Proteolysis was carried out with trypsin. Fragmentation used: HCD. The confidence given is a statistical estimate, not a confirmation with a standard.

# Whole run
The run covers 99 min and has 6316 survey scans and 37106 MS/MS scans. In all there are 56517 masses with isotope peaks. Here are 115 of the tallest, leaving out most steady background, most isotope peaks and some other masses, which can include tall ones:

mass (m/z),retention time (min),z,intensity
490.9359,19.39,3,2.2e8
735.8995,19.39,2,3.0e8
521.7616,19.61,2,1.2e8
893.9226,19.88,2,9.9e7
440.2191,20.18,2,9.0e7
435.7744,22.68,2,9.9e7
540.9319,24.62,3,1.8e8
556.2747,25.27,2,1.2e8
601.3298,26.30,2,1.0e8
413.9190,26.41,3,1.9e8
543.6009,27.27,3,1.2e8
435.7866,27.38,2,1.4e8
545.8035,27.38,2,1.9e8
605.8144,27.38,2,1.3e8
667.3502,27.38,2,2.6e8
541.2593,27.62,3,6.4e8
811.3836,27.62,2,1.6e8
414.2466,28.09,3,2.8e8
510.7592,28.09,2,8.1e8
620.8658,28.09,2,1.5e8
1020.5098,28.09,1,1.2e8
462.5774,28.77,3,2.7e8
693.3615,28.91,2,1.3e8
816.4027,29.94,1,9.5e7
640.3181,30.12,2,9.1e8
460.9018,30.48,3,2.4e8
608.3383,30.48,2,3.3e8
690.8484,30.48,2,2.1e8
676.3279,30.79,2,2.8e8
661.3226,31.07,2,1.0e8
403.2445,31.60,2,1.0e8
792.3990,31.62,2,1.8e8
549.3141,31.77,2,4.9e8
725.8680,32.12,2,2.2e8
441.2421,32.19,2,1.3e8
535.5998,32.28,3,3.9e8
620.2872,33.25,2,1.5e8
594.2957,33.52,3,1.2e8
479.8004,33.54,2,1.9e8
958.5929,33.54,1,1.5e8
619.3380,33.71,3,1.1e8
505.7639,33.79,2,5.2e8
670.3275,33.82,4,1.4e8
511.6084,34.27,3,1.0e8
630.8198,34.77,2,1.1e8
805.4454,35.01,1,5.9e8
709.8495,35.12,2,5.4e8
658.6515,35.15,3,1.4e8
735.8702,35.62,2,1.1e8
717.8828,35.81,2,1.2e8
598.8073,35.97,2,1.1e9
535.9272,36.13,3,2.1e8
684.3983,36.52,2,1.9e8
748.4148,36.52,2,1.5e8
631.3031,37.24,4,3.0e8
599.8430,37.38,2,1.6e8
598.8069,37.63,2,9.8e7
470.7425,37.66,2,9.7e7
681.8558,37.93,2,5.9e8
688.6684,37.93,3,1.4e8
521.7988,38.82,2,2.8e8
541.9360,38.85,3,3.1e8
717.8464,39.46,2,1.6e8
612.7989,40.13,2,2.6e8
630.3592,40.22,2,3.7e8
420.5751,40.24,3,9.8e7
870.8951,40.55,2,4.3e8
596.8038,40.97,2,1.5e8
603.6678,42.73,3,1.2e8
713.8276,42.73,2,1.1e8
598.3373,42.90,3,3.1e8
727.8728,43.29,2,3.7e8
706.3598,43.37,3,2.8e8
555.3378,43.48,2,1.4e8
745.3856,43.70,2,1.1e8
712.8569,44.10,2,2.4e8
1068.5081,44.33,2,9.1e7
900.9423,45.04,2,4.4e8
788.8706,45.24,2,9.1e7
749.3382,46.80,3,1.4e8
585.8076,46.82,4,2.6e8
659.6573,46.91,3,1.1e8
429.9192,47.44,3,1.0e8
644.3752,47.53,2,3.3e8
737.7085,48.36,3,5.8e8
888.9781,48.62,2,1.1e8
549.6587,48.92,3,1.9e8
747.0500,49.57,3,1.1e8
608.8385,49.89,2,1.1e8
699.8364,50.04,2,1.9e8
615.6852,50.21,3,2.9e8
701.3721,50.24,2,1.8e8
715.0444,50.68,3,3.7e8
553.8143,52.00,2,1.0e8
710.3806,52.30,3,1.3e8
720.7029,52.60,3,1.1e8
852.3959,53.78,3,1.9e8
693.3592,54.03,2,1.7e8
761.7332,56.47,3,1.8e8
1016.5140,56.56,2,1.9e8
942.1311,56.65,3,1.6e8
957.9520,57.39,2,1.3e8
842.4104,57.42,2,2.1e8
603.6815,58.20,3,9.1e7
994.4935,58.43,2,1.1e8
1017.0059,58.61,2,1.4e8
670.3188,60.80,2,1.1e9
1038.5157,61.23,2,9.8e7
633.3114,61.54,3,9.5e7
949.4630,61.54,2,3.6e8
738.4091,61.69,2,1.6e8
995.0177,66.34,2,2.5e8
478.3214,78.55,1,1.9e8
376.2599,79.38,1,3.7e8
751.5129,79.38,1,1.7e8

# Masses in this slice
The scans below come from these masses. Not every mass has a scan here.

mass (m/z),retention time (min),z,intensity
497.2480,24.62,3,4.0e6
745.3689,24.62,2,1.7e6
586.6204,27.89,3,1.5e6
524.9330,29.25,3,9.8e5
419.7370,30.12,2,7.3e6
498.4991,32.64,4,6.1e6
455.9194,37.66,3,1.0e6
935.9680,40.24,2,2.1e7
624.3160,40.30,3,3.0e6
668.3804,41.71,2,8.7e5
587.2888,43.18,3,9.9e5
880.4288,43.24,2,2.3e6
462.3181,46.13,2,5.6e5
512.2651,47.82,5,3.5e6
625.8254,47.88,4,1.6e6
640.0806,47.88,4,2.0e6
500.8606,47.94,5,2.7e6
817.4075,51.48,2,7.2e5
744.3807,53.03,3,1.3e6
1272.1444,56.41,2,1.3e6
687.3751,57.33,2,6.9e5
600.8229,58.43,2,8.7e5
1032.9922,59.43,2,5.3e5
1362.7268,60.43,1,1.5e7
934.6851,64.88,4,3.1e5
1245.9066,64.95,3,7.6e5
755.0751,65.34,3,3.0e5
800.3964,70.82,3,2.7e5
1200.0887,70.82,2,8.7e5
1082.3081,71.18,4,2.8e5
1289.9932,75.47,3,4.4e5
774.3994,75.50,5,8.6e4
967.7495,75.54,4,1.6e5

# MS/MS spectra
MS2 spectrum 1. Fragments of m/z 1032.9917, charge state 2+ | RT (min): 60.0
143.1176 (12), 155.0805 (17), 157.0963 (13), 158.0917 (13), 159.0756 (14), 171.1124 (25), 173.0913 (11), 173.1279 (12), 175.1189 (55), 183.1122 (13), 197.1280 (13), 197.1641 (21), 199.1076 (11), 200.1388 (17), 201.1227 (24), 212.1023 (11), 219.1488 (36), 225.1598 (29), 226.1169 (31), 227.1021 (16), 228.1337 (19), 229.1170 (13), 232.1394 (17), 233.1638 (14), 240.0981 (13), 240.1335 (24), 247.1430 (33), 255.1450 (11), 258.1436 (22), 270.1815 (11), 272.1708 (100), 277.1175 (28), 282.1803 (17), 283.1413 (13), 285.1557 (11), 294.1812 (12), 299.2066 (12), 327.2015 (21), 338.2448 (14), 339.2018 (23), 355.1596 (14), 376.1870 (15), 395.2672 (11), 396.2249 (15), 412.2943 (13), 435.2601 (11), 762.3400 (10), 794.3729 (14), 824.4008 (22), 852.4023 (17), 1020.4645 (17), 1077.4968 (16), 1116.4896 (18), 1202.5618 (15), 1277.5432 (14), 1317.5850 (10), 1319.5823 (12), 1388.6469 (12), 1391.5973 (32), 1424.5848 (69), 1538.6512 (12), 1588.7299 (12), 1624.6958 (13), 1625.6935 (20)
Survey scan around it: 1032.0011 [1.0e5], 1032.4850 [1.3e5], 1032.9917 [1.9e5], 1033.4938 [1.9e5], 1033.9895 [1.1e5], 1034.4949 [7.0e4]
Assigned peaks: 157.0963 -> b2, 158.0917 -> y1-17, 175.1189 -> y1, 240.1335 -> int. GLS-18, 255.1450 -> y2-17, 258.1436 -> int. GLS, 270.1815 -> b3, 272.1708 -> y2, 299.2066 -> a4, 327.2015 -> b4, 794.3729 -> y6, 1077.4968 -> y8, 1391.5973 -> y11, 1538.6512 -> y12, 1625.6935 -> y13
What it could be:
1. GVLGLSFPGC[Carbamidomethyl]PE[Carbamidomethyl]TYEEPR | 55%
2. other | 45%

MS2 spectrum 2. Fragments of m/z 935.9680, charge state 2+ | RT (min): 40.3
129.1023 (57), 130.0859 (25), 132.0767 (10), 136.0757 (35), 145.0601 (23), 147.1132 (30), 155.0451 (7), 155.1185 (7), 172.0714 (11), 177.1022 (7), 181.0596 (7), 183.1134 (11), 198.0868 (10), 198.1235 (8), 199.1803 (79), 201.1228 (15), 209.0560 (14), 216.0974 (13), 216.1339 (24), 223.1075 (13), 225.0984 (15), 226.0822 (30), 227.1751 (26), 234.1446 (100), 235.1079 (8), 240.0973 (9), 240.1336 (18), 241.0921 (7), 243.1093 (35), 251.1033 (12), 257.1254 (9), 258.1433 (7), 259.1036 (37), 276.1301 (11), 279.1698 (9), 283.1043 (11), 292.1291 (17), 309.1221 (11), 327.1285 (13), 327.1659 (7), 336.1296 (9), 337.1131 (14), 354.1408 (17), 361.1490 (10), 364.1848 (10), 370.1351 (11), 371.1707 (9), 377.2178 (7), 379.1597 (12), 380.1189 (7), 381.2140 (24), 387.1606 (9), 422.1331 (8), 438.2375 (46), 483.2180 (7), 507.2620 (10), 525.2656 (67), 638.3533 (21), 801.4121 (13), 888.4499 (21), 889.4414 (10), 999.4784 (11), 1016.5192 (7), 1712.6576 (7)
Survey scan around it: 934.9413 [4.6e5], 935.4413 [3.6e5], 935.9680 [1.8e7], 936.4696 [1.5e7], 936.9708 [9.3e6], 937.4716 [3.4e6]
Assigned peaks: 129.1023 -> y1-18, 130.0859 -> y1-17, 136.0757 -> Y immonium, 145.0601 -> int. SG, 147.1132 -> y1, 172.0714 -> int. GN, 183.1134 -> int. LS-18, 198.0868 -> int. QS-18, 199.1803 -> a2, 201.1228 -> int. LS, 216.0974 -> int. QS, 216.1339 -> y2-18, 223.1075 -> int. SY-28, 227.1751 -> b2, 234.1446 -> y2, 235.1079 -> int. FS, 240.1336 -> int. LSG-18, 241.0921 -> int. SGN-18, 243.1093 -> int. NQ, 251.1033 -> int. SY, 257.1254 -> int. QQ, 258.1433 -> int. LSG, 259.1036 -> int. SGN, 292.1291 -> int. SGF, 361.1490 -> int. QSY-18, 364.1848 -> y3-17, 371.1707 -> int. QNQ, 379.1597 -> int. QSY, 381.2140 -> y3, 387.1606 -> int. SGNQ, 438.2375 -> y4, 507.2620 -> y5-18, 525.2656 -> y5, 638.3533 -> y6, 801.4121 -> y7, 888.4499 -> y8, 999.4784 -> y9-17, 1016.5192 -> y9
What it could be:
1. LLSGNQNQQSYLSGFSK | 99%

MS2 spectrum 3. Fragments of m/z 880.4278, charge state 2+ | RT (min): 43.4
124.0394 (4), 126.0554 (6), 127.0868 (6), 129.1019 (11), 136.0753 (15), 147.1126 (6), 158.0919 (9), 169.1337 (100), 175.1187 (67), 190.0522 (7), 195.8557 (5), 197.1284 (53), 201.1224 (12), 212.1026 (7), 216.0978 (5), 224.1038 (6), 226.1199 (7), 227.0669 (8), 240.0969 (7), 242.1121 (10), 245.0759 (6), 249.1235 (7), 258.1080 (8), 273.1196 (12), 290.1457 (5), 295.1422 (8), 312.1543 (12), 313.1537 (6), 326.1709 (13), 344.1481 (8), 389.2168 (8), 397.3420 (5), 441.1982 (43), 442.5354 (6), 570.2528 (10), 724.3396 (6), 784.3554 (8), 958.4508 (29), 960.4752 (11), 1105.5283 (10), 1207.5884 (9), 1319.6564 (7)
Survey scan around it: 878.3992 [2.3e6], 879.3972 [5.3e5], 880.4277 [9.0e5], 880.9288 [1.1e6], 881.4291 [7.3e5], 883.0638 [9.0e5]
Assigned peaks: 158.0919 -> y1-17, 169.1337 -> a2, 175.1187 -> y1, 197.1284 -> b2, 216.0978 -> int. GSA, 224.1038 -> int. PGS-18, 227.0669 -> int. ED-18, 240.0969 -> int. QE-18, 242.1121 -> int. PGS, 245.0759 -> int. ED, 249.1235 -> int. TF, 258.1080 -> int. QE, 273.1196 -> y2-17, 290.1457 -> y2, 326.1709 -> b3, 344.1481 -> int. VED, 389.2168 -> y3, 441.1982 -> b4, 570.2528 -> int. PGSAQE, 958.4508 -> y9, 1105.5283 -> y10, 1319.6564 -> y12
What it could be:
1. PVEDLTFPGSAQEVDR | 99%

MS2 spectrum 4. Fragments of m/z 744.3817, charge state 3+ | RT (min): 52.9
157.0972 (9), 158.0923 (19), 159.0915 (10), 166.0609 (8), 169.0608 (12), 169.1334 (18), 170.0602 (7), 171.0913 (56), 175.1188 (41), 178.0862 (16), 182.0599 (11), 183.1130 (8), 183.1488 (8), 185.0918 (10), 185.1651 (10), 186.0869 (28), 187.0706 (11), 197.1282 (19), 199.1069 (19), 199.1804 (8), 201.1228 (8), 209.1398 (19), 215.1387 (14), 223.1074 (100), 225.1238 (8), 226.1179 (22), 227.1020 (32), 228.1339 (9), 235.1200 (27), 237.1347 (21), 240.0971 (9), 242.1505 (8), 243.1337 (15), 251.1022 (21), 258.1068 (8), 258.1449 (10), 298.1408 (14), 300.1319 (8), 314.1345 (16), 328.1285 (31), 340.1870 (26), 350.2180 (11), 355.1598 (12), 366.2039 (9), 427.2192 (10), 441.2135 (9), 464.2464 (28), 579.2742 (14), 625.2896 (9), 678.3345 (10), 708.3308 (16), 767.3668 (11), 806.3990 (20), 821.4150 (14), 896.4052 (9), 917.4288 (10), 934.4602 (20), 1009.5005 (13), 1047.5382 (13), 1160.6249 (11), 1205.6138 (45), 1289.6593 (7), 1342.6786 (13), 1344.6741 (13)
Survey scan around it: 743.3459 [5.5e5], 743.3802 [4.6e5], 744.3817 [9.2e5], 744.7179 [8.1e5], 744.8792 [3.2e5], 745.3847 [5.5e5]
Assigned peaks: 158.0923 -> y1-17, 175.1188 -> y1, 223.1074 -> a2, 251.1022 -> b2, 314.1345 -> int. SPE, 340.1870 -> int. PEL, 350.2180 -> int. IVH, 427.2192 -> int. SPEL, 767.3668 -> y6, 896.4052 -> y7, 1009.5005 -> y8, 1205.6138 -> y10, 1342.6786 -> y11
What it could be:
1. SYSPELIVHPVLEESYNVR | 90%

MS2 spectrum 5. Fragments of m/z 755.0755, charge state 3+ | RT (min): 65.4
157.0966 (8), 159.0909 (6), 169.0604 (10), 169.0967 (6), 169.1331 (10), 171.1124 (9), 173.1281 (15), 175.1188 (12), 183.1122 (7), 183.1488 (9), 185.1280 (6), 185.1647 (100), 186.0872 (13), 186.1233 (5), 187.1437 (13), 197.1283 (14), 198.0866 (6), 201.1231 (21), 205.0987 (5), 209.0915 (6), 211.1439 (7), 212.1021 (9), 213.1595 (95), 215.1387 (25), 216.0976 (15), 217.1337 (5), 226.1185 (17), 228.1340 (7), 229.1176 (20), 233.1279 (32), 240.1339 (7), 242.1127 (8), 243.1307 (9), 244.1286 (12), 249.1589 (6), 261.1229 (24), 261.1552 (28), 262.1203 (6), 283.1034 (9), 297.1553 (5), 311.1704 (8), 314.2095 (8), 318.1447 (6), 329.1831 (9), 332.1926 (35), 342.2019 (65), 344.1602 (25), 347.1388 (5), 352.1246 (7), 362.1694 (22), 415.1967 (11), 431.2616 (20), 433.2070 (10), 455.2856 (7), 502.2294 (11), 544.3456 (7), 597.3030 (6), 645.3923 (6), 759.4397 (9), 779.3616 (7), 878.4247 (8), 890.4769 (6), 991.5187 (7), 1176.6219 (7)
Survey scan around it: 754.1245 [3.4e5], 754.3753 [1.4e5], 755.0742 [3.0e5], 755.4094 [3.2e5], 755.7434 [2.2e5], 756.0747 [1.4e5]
Assigned peaks: 171.1124 -> int. LG, 173.1281 -> int. SL-28, 183.1122 -> int. SL-18, 183.1488 -> int. IP-28, 185.1647 -> a2, 186.0872 -> int. GQ, 187.1437 -> int. TL-28, 197.1283 -> int. TL-18, 198.0866 -> int. NT-18, 201.1231 -> int. SL, 211.1439 -> int. IP, 213.1595 -> b2, 215.1387 -> int. TL, 216.0976 -> int. NT, 229.1176 -> int. VE, 233.1279 -> int. PY-28, 244.1286 -> y2-17, 261.1229 -> int. PY, 261.1552 -> y2, 311.1704 -> int. NTL-18, 314.2095 -> a3, 329.1831 -> int. NTL, 332.1926 -> y3, 342.2019 -> b3, 344.1602 -> int. PYT-18, 347.1388 -> int. TMN, 362.1694 -> int. PYT, 431.2616 -> y4, 433.2070 -> int. PYTA, 455.2856 -> b4, 544.3456 -> y5, 645.3923 -> y6, 759.4397 -> y7, 890.4769 -> y8, 991.5187 -> y9
What it could be:
1. LVEIPYTASLGQTMNTLVANK | 99%

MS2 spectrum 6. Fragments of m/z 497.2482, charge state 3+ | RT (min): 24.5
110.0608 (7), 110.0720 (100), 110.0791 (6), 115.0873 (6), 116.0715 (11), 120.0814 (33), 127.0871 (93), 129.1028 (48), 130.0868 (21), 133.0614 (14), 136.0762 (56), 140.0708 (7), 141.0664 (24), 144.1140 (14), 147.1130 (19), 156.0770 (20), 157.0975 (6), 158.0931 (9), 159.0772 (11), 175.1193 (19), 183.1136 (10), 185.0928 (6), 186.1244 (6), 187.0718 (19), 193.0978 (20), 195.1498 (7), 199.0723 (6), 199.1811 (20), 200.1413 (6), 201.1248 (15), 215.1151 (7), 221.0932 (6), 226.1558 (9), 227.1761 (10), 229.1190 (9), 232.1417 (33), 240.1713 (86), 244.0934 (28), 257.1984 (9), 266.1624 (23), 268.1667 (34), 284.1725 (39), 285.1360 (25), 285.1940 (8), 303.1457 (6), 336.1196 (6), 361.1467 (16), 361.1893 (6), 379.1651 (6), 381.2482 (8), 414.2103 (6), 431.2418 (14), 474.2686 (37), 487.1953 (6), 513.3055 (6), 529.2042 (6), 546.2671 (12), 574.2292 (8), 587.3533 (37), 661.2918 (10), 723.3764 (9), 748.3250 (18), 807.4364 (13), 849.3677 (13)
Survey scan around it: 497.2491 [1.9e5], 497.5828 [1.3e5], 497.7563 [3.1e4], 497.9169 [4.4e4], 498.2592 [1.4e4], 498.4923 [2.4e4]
Assigned peaks: 110.0720 -> H immonium, 120.0814 -> F immonium, 129.1028 -> y1-18, 130.0868 -> y1-17, 144.1140 -> a1, 147.1130 -> y1, 257.1984 -> a2, 266.1624 -> y2-18, 268.1667 -> b2-17, 284.1725 -> y2, 285.1940 -> b2, 381.2482 -> b3-17, 414.2103 -> y3-17, 431.2418 -> y3, 513.3055 -> b4, 546.2671 -> y4, 661.2918 -> y5, 748.3250 -> y6, 849.3677 -> y7
What it could be:
1. K[Carbamyl]LLDQTSDDFHK | 85%
2. [Carbamyl]-KLLDQTSDDFHK | 5%

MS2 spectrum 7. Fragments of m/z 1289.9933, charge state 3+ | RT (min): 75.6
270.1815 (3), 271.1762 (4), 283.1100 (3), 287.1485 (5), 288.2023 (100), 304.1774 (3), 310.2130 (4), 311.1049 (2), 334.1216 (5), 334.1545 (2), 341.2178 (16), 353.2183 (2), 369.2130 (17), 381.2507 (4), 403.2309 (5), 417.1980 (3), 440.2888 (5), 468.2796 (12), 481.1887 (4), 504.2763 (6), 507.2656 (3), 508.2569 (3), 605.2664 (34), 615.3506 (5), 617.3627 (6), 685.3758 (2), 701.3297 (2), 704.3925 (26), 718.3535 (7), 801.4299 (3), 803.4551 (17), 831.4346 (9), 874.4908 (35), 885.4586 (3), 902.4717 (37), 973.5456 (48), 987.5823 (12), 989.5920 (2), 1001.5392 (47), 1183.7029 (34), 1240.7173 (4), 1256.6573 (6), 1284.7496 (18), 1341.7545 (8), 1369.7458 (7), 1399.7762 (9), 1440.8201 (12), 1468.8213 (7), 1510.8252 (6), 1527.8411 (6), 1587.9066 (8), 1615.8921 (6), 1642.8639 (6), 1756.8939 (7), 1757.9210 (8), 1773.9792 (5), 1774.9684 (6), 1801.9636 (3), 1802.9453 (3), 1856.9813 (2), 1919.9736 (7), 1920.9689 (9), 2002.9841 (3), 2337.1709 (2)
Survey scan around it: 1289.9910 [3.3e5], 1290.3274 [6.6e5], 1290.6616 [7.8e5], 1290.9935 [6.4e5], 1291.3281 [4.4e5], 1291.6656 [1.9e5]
Assigned peaks: 270.1815 -> int. GIV, 271.1762 -> y2-17, 283.1100 -> int. M[Oxidation]Y-28, 287.1485 -> b2-17, 288.2023 -> y2, 304.1774 -> b2, 310.2130 -> int. PVI, 311.1049 -> int. M[Oxidation]Y, 334.1216 -> int. WM[Oxidation], 334.1545 -> int. FW, 369.2130 -> int. AVPT, 381.2507 -> int. IAVP, 403.2309 -> y3, 417.1980 -> int. SLTD, 468.2796 -> int. PTGIV, 481.1887 -> int. FWM[Oxidation], 504.2763 -> y4, 605.2664 -> b5, 615.3506 -> int. PTGIVF, 617.3627 -> y5, 685.3758 -> b13^2+, 701.3297 -> b6-17, 704.3925 -> y6, 718.3535 -> b6, 803.4551 -> y7, 831.4346 -> b7, 874.4908 -> y8, 902.4717 -> b8, 973.5456 -> a9, 987.5823 -> y9, 1001.5392 -> b9, 1183.7029 -> y11, 1256.6573 -> b12, 1284.7496 -> y12, 1341.7545 -> a13, 1369.7458 -> b13, 1399.7762 -> y13, 1440.8201 -> a14, 1468.8213 -> b14, 1527.8411 -> y14, 1615.8921 -> b15, 1642.8639 -> y15, 1756.8939 -> y16, 1801.9636 -> b16, 1919.9736 -> y17, 1920.9689 -> y17 isotope
What it could be:
1. FREGDIIAVPTGIVFWM[Oxidation]YNDQDTPVIAVSLTDIR | 99%

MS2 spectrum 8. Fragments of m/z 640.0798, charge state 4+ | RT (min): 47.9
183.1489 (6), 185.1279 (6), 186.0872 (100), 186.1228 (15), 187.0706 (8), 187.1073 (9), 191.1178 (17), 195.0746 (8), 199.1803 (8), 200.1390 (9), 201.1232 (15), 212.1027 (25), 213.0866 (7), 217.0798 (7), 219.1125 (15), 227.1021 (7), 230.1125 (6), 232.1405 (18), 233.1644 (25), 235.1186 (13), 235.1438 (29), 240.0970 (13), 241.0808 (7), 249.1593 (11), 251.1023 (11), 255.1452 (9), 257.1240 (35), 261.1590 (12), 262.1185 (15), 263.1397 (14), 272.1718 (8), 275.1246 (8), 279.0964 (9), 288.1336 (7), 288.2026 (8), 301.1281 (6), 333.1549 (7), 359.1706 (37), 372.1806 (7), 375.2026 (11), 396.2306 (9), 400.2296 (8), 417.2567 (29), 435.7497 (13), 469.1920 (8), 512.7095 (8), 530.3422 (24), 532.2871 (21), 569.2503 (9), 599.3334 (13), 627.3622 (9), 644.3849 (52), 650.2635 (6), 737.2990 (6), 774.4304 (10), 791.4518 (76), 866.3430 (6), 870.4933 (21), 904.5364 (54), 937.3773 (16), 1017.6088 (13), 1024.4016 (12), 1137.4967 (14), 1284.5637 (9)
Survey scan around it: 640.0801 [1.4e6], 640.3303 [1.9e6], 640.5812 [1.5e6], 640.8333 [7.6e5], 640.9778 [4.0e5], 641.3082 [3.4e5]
Assigned peaks: 185.1279 -> int. AI, 186.0872 -> b2, 191.1178 -> int. AF-28, 201.1232 -> int. LS, 217.0798 -> int. SE, 219.1125 -> int. AF, 232.1405 -> y2, 233.1644 -> int. FL-28, 235.1186 -> int. PH, 240.0970 -> b3-17, 251.1023 -> int. YD-28, 257.1240 -> b3, 261.1590 -> int. FL, 262.1185 -> int. FN, 275.1246 -> int. HH, 279.0964 -> int. YD, 301.1281 -> int. HY, 333.1549 -> int. NAF, 372.1806 -> int. PHH, 375.2026 -> int. LFN, 396.2306 -> y6^2+, 400.2296 -> y3-17, 417.2567 -> y3, 530.3422 -> y4, 627.3622 -> y5-17, 644.3849 -> y5, 650.2635 -> int. PHHYD, 737.2990 -> int. PHHYDS, 774.4304 -> y6-17, 791.4518 -> y6, 904.5364 -> y7
What it could be:
1. ANAFLSPHHYDSEAILFNIK[Carbamidomethyl]GR | 40%
2. other | 60%

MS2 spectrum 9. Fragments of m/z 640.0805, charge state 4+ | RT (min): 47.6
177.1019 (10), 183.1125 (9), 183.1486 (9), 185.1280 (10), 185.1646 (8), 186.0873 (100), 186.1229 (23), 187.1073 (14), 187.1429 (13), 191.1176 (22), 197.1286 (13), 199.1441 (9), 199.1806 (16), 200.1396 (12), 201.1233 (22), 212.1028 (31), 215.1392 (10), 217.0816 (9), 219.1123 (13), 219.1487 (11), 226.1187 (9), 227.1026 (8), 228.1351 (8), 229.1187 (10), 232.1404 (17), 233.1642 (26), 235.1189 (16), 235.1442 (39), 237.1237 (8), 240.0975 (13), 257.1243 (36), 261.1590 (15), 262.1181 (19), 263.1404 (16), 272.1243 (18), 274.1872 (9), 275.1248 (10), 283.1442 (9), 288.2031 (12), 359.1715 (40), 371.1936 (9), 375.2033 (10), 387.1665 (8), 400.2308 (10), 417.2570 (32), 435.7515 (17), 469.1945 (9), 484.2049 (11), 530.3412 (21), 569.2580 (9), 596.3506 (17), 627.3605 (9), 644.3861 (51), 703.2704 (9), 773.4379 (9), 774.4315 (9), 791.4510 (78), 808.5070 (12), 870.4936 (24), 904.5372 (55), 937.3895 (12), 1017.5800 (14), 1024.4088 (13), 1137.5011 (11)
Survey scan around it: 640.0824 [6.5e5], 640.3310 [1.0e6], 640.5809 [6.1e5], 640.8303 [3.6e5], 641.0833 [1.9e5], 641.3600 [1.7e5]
Assigned peaks: 186.0873 -> b2, 232.1404 -> y2, 240.0975 -> b3-17, 257.1243 -> b3, 375.2033 -> int. LFN, 387.1665 -> b4-17, 400.2308 -> y3-17, 417.2570 -> y3, 530.3412 -> y4, 627.3605 -> y5-17, 644.3861 -> y5, 774.4315 -> y6-17, 791.4510 -> y6, 904.5372 -> y7
What it could be:
1. ANAFLSPHHYDSEAILFNIK[Carbamidomethyl]GR | 40%
2. other | 60%

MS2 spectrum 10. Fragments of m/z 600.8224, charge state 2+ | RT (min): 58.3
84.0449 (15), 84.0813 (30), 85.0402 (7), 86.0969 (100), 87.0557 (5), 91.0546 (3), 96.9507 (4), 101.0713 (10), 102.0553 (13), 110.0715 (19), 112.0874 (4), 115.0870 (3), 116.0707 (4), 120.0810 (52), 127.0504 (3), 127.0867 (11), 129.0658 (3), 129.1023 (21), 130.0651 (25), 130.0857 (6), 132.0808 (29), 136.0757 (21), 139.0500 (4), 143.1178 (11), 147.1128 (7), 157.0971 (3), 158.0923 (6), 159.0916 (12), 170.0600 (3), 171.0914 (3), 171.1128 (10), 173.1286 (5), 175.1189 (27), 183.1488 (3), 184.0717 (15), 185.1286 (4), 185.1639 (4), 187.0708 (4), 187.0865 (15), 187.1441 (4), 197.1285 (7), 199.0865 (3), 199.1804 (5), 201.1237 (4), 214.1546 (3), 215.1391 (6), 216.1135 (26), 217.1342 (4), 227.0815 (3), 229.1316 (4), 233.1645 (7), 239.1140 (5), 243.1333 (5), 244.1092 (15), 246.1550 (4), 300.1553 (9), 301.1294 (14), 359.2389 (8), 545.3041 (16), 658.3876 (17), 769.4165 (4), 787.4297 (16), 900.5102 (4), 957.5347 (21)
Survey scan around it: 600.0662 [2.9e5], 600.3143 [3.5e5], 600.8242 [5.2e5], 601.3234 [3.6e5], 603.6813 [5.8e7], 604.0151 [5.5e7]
Assigned peaks: 84.0449 -> E-18 immonium, 86.0969 -> L/I immonium, 102.0553 -> E immonium, 112.0874 -> R-17 immonium, 158.0923 -> y1-17, 159.0916 -> W immonium, 175.1189 -> y1, 216.1135 -> a2, 229.1316 -> y2-17, 244.1092 -> b2, 246.1550 -> y2, 300.1553 -> int. GLE, 301.1294 -> b3, 359.2389 -> y3, 545.3041 -> y5, 658.3876 -> y6, 769.4165 -> y7-18, 787.4297 -> y7, 900.5102 -> y8, 957.5347 -> y9
What it could be:
1. GWGLELGELAR | 99%

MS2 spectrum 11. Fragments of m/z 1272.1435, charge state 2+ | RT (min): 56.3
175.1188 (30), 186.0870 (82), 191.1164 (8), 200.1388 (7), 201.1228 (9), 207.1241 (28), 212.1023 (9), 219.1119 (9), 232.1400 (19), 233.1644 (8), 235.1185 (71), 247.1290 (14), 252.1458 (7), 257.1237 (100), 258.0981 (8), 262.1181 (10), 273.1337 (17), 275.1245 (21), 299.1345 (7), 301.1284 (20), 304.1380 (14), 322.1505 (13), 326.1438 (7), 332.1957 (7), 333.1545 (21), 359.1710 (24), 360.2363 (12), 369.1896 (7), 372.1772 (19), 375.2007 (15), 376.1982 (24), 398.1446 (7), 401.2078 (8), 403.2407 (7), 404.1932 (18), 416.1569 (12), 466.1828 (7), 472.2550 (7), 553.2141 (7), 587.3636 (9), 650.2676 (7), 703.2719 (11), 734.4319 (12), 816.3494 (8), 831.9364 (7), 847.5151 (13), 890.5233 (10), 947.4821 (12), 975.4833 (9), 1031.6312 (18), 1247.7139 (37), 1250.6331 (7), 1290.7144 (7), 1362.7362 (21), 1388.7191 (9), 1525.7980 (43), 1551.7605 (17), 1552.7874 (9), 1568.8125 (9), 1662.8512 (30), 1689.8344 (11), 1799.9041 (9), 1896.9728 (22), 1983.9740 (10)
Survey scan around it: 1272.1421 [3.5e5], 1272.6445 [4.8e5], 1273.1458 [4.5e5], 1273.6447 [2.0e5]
Assigned peaks: -
What it could be: not identified

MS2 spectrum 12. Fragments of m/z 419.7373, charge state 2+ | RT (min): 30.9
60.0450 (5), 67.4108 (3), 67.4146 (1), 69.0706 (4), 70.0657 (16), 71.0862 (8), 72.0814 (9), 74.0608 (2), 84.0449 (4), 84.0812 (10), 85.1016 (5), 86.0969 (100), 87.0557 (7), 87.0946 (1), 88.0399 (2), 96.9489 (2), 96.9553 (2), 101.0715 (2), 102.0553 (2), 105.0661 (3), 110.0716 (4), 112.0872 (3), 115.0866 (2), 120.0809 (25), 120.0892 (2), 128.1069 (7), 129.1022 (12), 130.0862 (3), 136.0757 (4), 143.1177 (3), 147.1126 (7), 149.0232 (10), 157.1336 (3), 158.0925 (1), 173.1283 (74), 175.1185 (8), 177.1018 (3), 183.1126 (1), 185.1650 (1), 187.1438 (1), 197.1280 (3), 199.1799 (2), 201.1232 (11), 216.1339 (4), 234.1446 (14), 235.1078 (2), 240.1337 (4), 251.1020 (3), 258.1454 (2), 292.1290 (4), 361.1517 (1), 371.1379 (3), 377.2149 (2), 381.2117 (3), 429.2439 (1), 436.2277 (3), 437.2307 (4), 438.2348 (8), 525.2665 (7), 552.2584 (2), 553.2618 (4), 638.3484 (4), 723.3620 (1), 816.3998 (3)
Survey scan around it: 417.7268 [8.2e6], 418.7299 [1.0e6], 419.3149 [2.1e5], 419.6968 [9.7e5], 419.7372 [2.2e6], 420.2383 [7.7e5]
Assigned peaks: 60.0450 -> a1, 84.0812 -> K-17 immonium, 86.0969 -> L/I immonium, 120.0809 -> F immonium, 129.1022 -> y1-18, 130.0862 -> y1-17, 147.1126 -> y1, 173.1283 -> a2, 183.1126 -> b2-18, 201.1232 -> b2, 216.1339 -> y2-18, 234.1446 -> y2, 235.1078 -> int. FS, 240.1337 -> int. LSG-18, 258.1454 -> int. LSG, 292.1290 -> int. SGF, 381.2117 -> y3, 438.2348 -> y4, 525.2665 -> y5, 638.3484 -> y6
What it could be:
1. SLLSGFSK | 50%
2. SILSGFSK | 50%

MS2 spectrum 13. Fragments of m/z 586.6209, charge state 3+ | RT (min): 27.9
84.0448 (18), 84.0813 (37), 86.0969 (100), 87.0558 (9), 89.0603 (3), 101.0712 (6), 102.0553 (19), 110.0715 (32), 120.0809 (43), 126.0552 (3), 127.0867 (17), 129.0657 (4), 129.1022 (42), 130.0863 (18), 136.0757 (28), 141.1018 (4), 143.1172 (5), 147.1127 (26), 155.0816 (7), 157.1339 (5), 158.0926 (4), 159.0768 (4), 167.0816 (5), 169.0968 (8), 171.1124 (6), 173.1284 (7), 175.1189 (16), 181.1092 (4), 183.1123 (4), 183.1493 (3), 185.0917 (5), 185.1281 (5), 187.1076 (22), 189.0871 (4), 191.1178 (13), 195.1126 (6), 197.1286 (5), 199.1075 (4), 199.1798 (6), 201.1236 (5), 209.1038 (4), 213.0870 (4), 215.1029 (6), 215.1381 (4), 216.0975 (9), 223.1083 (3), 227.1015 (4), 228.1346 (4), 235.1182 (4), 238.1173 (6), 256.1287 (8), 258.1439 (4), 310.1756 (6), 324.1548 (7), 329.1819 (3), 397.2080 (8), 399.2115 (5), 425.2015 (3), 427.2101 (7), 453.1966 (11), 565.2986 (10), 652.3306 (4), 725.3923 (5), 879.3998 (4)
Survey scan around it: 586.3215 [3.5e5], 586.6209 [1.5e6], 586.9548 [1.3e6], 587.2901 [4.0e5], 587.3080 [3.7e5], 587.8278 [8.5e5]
Assigned peaks: 84.0448 -> E-18 immonium, 84.0813 -> K-17 immonium, 86.0969 -> L/I immonium, 87.0558 -> N immonium, 102.0553 -> E immonium, 110.0715 -> H immonium, 120.0809 -> F immonium, 129.1022 -> y1-18, 130.0863 -> y1-17, 136.0757 -> Y immonium, 141.1018 -> int. PA-28, 147.1127 -> y1, 159.0768 -> int. AS, 167.0816 -> int. SP-18, 169.0968 -> int. PA, 181.1092 -> int. AH-28, 185.0917 -> int. SP, 191.1178 -> a2, 195.1126 -> int. PP, 199.1075 -> y3^2+, 209.1038 -> int. AH, 227.1015 -> int. PE, 228.1346 -> int. LN, 235.1182 -> int. HP, 238.1173 -> int. SPA-18, 256.1287 -> int. SPA, 310.1756 -> y2, 324.1548 -> int. PPE, 397.2080 -> y3, 399.2115 -> a4, 427.2101 -> b4, 453.1966 -> int. PPEE, 565.2986 -> y5, 652.3306 -> y6, 879.3998 -> b8
What it could be:
1. AFAHPPEELNSPASYK | 90%

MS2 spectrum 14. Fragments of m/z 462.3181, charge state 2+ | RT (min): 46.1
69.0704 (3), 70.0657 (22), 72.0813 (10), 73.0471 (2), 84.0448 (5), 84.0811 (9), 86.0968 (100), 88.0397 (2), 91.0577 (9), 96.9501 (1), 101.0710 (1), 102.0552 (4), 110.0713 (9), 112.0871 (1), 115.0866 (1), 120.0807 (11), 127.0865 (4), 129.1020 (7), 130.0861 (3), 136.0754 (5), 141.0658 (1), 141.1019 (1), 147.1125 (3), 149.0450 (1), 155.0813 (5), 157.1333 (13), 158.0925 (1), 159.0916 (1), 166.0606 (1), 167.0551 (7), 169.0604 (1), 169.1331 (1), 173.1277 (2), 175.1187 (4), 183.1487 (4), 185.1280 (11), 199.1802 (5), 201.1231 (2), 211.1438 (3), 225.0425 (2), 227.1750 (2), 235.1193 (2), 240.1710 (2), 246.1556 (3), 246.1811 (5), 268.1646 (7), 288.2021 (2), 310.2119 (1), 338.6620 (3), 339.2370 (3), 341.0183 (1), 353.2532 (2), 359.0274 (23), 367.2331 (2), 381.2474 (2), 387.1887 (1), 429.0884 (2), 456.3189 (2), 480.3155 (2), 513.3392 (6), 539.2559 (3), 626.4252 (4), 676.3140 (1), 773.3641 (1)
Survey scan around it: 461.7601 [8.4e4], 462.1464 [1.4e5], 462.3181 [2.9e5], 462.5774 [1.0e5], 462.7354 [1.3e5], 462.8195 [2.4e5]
Assigned peaks: 70.0657 -> P immonium, 72.0813 -> V immonium, 84.0811 -> K-17 immonium, 86.0968 -> L/I immonium, 127.0865 -> int. GP-28, 129.1020 -> y1-18, 130.0861 -> y1-17, 147.1125 -> y1, 155.0813 -> int. GP, 157.1333 -> a2, 183.1487 -> int. PL-28, 185.1280 -> b2, 199.1802 -> int. IL-28, 211.1438 -> int. PL, 227.1750 -> int. IL, 246.1811 -> y2, 268.1646 -> int. LGP, 310.2119 -> int. PLV, 367.2331 -> int. GPLV, 381.2474 -> int. ILGP, 456.3189 -> y4, 513.3392 -> y5, 626.4252 -> y6
What it could be:
1. LAILGPLVK | 99%

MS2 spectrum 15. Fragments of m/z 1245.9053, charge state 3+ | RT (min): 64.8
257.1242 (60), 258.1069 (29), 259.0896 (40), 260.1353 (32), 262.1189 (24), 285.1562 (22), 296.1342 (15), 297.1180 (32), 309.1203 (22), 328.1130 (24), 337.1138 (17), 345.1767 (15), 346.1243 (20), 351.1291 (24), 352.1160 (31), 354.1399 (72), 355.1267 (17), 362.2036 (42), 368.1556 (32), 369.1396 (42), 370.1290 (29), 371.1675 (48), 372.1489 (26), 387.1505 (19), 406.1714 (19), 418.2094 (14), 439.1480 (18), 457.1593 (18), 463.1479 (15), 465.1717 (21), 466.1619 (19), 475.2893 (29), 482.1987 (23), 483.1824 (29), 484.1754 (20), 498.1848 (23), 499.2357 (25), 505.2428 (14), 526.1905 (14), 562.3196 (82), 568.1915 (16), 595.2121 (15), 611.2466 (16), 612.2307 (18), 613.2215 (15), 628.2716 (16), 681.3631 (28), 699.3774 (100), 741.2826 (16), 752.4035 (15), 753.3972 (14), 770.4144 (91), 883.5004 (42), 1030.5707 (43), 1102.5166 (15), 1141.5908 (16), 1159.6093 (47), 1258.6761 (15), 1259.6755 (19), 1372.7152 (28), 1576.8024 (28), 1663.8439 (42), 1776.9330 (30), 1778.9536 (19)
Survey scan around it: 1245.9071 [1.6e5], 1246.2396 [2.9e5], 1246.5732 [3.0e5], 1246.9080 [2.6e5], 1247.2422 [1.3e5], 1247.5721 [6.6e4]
Assigned peaks: 257.1242 -> int. QQ, 258.1069 -> int. QE, 262.1189 -> int. FN, 296.1342 -> int. AHS, 328.1130 -> int. EES-18, 345.1767 -> y3-17, 346.1243 -> int. EES, 354.1399 -> b4-17, 362.2036 -> y3, 369.1396 -> int. QEE-18, 371.1675 -> b4, 372.1489 -> int. EQN, 387.1505 -> int. QEE, 406.1714 -> int. SGFN, 418.2094 -> int. GFNV, 475.2893 -> y4, 482.1987 -> b5-17, 562.3196 -> y5, 611.2466 -> b6-17, 628.2716 -> b6, 681.3631 -> y6-18, 699.3774 -> y6, 752.4035 -> y7-18, 753.3972 -> y7-17, 770.4144 -> y7, 883.5004 -> y8, 1030.5707 -> y9, 1141.5908 -> y10-18, 1159.6093 -> y10, 1258.6761 -> y11, 1259.6755 -> y11 isotope, 1372.7152 -> y12, 1576.8024 -> y14, 1663.8439 -> y15, 1776.9330 -> y16
What it could be:
1. GGQQQEEESEEQNEGNSVLSGFNVEFLAHSLNTK | 90%

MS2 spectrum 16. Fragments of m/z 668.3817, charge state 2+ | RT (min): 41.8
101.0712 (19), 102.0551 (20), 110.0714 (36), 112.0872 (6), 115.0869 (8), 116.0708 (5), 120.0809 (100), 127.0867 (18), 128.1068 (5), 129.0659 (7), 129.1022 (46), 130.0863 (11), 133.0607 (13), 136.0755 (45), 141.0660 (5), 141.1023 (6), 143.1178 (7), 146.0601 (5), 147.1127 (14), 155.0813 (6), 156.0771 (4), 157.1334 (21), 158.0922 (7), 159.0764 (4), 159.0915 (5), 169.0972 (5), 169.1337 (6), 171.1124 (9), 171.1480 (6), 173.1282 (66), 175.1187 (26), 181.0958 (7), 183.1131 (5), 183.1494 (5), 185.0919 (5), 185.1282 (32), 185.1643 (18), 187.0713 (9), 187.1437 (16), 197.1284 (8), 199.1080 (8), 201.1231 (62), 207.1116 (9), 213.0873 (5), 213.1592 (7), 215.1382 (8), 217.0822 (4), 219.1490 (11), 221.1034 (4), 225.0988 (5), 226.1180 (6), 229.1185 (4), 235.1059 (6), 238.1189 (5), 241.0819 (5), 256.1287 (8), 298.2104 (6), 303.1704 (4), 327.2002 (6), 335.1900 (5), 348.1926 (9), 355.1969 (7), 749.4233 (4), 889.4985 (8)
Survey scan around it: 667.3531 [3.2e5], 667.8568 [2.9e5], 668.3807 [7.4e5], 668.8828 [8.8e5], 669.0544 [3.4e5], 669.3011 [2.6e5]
Assigned peaks: 120.0809 -> F immonium, 129.1022 -> y1-18, 130.0863 -> y1-17, 147.1127 -> y1, 173.1282 -> a2, 183.1131 -> b2-18, 201.1231 -> b2, 238.1189 -> int. PTG-18, 256.1287 -> int. PTG, 335.1900 -> y3, 348.1926 -> b3, 355.1969 -> int. VPTG, 889.4985 -> y9
What it could be:
1. TVFVPTGVSLTSK | 90%

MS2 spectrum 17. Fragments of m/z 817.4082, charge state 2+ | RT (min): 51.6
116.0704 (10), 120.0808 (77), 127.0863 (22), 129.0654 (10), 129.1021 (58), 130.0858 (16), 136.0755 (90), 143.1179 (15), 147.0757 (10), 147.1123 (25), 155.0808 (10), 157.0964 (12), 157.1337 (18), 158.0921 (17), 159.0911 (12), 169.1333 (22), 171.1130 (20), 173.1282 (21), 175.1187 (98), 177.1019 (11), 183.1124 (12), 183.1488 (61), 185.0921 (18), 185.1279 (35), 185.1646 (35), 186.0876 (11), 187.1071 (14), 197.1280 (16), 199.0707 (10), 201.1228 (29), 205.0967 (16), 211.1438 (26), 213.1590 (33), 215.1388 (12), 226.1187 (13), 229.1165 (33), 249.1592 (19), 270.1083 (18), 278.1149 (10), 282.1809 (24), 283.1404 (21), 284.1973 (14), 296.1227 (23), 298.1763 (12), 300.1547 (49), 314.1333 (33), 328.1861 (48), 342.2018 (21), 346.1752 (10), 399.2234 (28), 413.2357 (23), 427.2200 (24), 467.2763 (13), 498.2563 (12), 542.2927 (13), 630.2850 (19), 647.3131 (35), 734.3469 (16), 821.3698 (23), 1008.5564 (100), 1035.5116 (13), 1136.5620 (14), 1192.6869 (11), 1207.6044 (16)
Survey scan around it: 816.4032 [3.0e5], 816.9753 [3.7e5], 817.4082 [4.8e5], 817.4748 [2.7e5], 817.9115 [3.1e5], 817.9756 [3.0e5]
Assigned peaks: 136.0755 -> Y immonium, 158.0921 -> y1-17, 175.1187 -> y1, 199.0707 -> b2-18, 282.1809 -> int. PIA, 296.1227 -> b3-18, 298.1763 -> int. SPI, 314.1333 -> b3, 399.2234 -> a4, 427.2200 -> b4, 498.2563 -> b5, 630.2850 -> y5-17, 647.3131 -> y5, 734.3469 -> y6, 821.3698 -> y7, 1035.5116 -> y9, 1136.5620 -> y10, 1207.6044 -> y11
What it could be:
1. [Acetyl]-SSPIATTLSSPPYDR | 99%

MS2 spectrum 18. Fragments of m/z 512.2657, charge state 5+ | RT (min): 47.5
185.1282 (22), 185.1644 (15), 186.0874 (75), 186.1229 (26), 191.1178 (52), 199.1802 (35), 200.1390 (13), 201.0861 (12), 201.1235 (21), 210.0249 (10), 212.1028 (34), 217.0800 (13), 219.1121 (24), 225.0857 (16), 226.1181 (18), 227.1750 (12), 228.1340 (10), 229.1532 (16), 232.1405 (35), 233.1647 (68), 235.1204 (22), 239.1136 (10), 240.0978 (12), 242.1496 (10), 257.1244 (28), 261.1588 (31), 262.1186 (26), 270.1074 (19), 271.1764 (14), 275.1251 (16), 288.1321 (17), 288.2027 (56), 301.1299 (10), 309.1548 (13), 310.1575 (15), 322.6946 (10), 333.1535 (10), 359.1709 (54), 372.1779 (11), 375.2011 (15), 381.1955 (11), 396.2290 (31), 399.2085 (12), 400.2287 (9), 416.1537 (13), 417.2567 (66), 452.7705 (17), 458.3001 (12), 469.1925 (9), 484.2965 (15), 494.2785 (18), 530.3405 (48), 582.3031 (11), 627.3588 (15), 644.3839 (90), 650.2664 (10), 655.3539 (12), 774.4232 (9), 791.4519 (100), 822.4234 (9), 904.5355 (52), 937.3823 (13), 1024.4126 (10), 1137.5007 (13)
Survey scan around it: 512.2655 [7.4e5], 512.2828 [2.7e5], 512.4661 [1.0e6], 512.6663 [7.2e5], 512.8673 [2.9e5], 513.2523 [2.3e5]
Assigned peaks: 186.0874 -> b2, 232.1405 -> y2, 239.1136 -> b3-18, 240.0978 -> b3-17, 257.1244 -> b3, 322.6946 -> y5^2+, 333.1535 -> int. NAF, 372.1779 -> int. PHH, 375.2011 -> int. LFN, 396.2290 -> y6^2+, 400.2287 -> y3-17, 416.1537 -> int. HYD, 417.2567 -> y3, 452.7705 -> y7^2+, 530.3405 -> y4, 627.3588 -> y5-17, 644.3839 -> y5, 650.2664 -> int. PHHYD, 774.4232 -> y6-17, 791.4519 -> y6, 904.5355 -> y7
What it could be:
1. ANAFLSPHHYDSEAILFNIK[Carbamidomethyl]GR | 40%
2. other | 60%

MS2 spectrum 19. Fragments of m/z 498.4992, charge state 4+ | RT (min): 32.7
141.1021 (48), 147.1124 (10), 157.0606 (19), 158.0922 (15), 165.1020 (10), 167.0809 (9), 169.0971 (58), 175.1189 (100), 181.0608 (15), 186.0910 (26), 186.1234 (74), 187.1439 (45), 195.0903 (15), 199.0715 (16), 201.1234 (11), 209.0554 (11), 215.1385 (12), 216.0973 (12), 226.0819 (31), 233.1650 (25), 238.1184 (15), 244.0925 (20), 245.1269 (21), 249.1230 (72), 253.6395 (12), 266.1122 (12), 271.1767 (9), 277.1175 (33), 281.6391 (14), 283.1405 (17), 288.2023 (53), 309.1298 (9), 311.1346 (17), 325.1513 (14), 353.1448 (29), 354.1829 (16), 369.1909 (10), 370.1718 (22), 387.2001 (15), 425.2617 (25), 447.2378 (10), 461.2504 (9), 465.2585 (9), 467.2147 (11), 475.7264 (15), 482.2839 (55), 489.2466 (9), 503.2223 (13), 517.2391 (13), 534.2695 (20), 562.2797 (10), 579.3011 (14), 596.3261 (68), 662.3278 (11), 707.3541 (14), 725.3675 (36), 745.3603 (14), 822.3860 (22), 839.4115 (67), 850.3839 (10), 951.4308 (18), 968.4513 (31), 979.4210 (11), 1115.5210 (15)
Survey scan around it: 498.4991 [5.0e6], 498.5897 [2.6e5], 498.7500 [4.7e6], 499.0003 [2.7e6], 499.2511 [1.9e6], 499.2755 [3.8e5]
Assigned peaks: 158.0922 -> y1-17, 175.1189 -> y1, 187.1439 -> int. TL-28, 215.1385 -> int. TL, 216.0973 -> int. EN-28, 226.0819 -> int. EN-18, 244.0925 -> int. EN, 249.1230 -> int. FE-28, 271.1767 -> y2-17, 277.1175 -> int. FE, 288.2023 -> y2, 309.1298 -> int. NGH, 354.1829 -> y6-18^2+, 369.1909 -> b3-18, 370.1718 -> b3-17, 387.2001 -> b3, 425.2617 -> y3, 465.2585 -> y4-17, 475.7264 -> y8-18^2+, 482.2839 -> y4, 517.2391 -> b4-17, 534.2695 -> b4, 579.3011 -> y5-17, 596.3261 -> y5, 662.3278 -> b5, 707.3541 -> y6-18, 725.3675 -> y6, 745.3603 -> b6-18, 822.3860 -> y7-17, 839.4115 -> y7, 951.4308 -> y8-17, 968.4513 -> y8, 1115.5210 -> y9
What it could be:
1. [Carbamidomethyl]-SNKFQTLFENENGHIR | 65%
2. SNK[Carbamidomethyl]FQTLFENENGHIR | 10%
3. other | 25%

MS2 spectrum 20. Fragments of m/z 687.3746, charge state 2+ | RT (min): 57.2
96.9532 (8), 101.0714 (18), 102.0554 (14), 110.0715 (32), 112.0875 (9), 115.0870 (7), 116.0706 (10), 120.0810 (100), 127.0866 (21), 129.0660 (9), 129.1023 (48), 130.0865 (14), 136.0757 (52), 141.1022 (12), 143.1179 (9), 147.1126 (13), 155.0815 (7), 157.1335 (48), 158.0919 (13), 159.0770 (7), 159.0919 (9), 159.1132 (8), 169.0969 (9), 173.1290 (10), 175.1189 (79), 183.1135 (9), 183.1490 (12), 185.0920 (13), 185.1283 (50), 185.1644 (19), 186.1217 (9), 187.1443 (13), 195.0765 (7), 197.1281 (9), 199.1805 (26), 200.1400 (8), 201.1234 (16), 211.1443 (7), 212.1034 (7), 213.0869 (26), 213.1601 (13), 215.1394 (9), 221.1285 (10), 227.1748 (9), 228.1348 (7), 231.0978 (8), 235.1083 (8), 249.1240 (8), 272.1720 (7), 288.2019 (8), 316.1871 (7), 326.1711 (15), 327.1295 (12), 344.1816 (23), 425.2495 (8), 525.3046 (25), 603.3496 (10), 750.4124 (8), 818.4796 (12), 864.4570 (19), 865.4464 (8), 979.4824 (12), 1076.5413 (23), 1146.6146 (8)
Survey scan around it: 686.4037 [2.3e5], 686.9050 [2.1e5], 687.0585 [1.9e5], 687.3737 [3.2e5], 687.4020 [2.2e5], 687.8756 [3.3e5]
Assigned peaks: 112.0875 -> R-17 immonium, 120.0810 -> F immonium, 157.1335 -> a2, 158.0919 -> y1-17, 175.1189 -> y1, 185.1283 -> b2, 326.1711 -> int. LPD, 327.1295 -> int. PDN, 603.3496 -> y5, 750.4124 -> y6, 864.4570 -> y7, 979.4824 -> y8, 1076.5413 -> y9
What it could be:
1. ALLPDNFTVLDR | 99%

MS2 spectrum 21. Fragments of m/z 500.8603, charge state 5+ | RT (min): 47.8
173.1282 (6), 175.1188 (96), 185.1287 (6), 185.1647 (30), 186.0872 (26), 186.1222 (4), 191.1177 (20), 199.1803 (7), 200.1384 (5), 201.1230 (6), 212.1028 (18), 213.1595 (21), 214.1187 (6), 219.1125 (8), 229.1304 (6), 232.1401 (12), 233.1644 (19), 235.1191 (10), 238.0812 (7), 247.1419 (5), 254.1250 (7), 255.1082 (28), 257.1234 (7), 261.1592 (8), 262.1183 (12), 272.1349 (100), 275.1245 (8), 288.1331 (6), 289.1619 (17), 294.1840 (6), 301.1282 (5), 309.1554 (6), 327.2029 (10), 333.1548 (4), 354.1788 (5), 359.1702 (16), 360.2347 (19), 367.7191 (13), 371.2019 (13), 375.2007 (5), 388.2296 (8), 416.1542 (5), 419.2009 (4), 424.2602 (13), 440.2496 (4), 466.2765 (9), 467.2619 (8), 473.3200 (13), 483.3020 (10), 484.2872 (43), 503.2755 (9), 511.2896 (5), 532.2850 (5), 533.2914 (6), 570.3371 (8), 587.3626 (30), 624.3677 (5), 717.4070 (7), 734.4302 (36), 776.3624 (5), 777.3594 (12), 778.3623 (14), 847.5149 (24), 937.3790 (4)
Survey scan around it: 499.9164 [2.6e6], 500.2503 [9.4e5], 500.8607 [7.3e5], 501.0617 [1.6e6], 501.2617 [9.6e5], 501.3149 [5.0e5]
Assigned peaks: 175.1188 -> y1, 186.0872 -> b2, 229.1304 -> a3, 232.1401 -> y2, 257.1234 -> b3, 294.1840 -> y5^2+, 333.1548 -> int. NAF, 360.2347 -> y3, 367.7191 -> y6^2+, 375.2007 -> int. LFN, 416.1542 -> int. HYD, 424.2602 -> y7^2+, 473.3200 -> y4, 570.3371 -> y5-17, 587.3626 -> y5, 717.4070 -> y6-17, 734.4302 -> y6, 847.5149 -> y7
What it could be:
1. ANAFLSPHHYDSEAILFNIKGR | 90%

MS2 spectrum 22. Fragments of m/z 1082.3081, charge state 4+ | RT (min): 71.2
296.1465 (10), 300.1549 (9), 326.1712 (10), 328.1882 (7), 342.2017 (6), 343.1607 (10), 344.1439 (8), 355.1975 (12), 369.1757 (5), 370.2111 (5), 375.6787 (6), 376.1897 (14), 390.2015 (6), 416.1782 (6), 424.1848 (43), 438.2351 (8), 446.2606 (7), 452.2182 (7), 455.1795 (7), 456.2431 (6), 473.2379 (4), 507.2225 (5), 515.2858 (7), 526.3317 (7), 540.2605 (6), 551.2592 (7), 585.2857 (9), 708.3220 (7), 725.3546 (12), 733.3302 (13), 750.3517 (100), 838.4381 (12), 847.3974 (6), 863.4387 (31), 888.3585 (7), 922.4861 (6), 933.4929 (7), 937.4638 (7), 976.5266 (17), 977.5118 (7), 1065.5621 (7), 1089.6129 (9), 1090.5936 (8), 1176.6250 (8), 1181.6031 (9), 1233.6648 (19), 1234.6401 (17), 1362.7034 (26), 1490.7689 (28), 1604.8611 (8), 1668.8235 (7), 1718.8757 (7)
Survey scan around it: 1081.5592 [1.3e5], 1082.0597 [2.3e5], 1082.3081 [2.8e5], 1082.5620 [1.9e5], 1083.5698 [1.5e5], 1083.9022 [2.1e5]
Assigned peaks: 328.1882 -> int. VDL, 342.2017 -> int. LDL, 344.1439 -> int. DLD, 355.1975 -> int. PEK, 375.6787 -> y6^2+, 376.1897 -> y3, 390.2015 -> int. FEL, 416.1782 -> int. NSVD, 424.1848 -> b3, 456.2431 -> int. TPEK, 725.3546 -> int. PEKNQQ, 733.3302 -> y6-17, 750.3517 -> y6, 863.4387 -> y7, 976.5266 -> y8, 1089.6129 -> y9, 1176.6250 -> y10, 1233.6648 -> y11, 1362.7034 -> y12, 1490.7689 -> y13, 1718.8757 -> y15
What it could be:
1. FFELTPEKNQQLQDLDLFVNSVDLKEGSLLLPNYNSR selected as M+2 | 25%
2. FFEITPEKNQQLQDLDIFVNSVDIKEGSLLLPNYNSR selected as M+2 | 25%
3. FFELTPEKN[Deamidated]QQLQDLDLFVNSVDLKEGSLLLPNYNSR selected as M+1 | 15%
4. FFELTPEKNQQLQDLDLFVN[Deamidated]SVDLKEGSLLLPNYNSR selected as M+1 | 15%
5. other | 20%

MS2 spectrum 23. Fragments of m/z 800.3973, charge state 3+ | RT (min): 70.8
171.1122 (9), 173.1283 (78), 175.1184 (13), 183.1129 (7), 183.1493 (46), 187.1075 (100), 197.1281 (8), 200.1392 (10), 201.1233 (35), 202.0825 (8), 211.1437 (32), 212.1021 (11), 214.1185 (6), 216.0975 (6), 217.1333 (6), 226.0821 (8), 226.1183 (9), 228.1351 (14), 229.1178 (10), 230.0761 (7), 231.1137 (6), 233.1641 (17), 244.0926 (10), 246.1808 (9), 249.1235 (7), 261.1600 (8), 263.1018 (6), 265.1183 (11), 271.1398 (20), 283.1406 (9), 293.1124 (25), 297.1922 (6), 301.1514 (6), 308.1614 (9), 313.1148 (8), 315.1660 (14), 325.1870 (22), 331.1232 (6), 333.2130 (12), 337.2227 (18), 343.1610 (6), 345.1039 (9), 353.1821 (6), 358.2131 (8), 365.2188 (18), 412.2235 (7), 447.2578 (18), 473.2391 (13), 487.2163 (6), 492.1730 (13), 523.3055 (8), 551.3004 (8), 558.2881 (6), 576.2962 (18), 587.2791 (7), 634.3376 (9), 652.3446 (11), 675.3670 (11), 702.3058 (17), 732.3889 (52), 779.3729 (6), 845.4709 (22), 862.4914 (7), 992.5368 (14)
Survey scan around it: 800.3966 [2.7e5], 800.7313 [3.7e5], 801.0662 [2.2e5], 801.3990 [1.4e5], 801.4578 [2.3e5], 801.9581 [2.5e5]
Assigned peaks: 173.1283 -> a2, 183.1129 -> b2-18, 201.1233 -> b2, 246.1808 -> y2, 283.1406 -> int. NSV-18, 301.1514 -> int. NSV, 313.1148 -> int. ENS-18, 315.1660 -> b3, 325.1870 -> int. INP, 331.1232 -> int. ENS, 333.2130 -> y3, 343.1610 -> int. VEN, 345.1039 -> int. DND, 358.2131 -> int. PIF, 412.2235 -> b4, 447.2578 -> y4, 473.2391 -> int. PIFD, 492.1730 -> int. FDND, 558.2881 -> y5-18, 576.2962 -> y5, 587.2791 -> int. PIFDN, 675.3670 -> y6, 702.3058 -> int. PIFDND, 732.3889 -> y7, 845.4709 -> y8, 992.5368 -> y9
What it could be:
1. SINPIFDNDVYEFLGVENSVK | 99%

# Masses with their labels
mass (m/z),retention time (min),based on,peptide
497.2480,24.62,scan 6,K[Carbamyl]LLDQTSDDFHK (site uncertain)
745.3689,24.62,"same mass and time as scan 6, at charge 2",K[Carbamyl]LLDQTSDDFHK (site uncertain)
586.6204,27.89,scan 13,AFAHPPEELNSPASYK
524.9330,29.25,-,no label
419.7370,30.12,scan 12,SLLSGFSK (I or L uncertain)
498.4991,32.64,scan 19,[Carbamidomethyl]-SNKFQTLFENENGHIR (uncertain)
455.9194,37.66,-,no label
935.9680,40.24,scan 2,LLSGNQNQQSYLSGFSK
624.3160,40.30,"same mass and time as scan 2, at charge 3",LLSGNQNQQSYLSGFSK
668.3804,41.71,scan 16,TVFVPTGVSLTSK
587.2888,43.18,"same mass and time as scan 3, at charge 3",PVEDLTFPGSAQEVDR
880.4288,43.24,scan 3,PVEDLTFPGSAQEVDR
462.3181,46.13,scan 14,LAILGPLVK
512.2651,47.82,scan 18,ANAFLSPHHYDSEAILFNIK[Carbamidomethyl]GR (only a guess)
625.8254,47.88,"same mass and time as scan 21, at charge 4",ANAFLSPHHYDSEAILFNIKGR
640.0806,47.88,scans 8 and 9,ANAFLSPHHYDSEAILFNIK[Carbamidomethyl]GR (only a guess)
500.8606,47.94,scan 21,ANAFLSPHHYDSEAILFNIKGR
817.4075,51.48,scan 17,[Acetyl]-SSPIATTLSSPPYDR
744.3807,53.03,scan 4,SYSPELIVHPVLEESYNVR
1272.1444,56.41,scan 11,no label
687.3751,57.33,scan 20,ALLPDNFTVLDR
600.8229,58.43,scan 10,GWGLELGELAR
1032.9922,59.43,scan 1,GVLGLSFPGC[Carbamidomethyl]PE[Carbamidomethyl]TYEEPR (uncertain)
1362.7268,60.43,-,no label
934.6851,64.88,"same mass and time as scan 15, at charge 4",GGQQQEEESEEQNEGNSVLSGFNVEFLAHSLNTK
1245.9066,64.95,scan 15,GGQQQEEESEEQNEGNSVLSGFNVEFLAHSLNTK
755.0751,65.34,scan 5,LVEIPYTASLGQTMNTLVANK
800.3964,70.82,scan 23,SINPIFDNDVYEFLGVENSVK
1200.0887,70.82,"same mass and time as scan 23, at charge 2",SINPIFDNDVYEFLGVENSVK
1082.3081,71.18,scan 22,FFELTPEKNQQLQDLDLFVNSVDLKEGSLLLPNYNSR selected as M+2 (only a guess)
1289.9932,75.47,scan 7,FREGDIIAVPTGIVFWM[Oxidation]YNDQDTPVIAVSLTDIR
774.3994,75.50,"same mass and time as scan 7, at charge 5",FREGDIIAVPTGIVFWM[Oxidation]YNDQDTPVIAVSLTDIR
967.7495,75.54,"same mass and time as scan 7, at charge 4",FREGDIIAVPTGIVFWM[Oxidation]YNDQDTPVIAVSLTDIR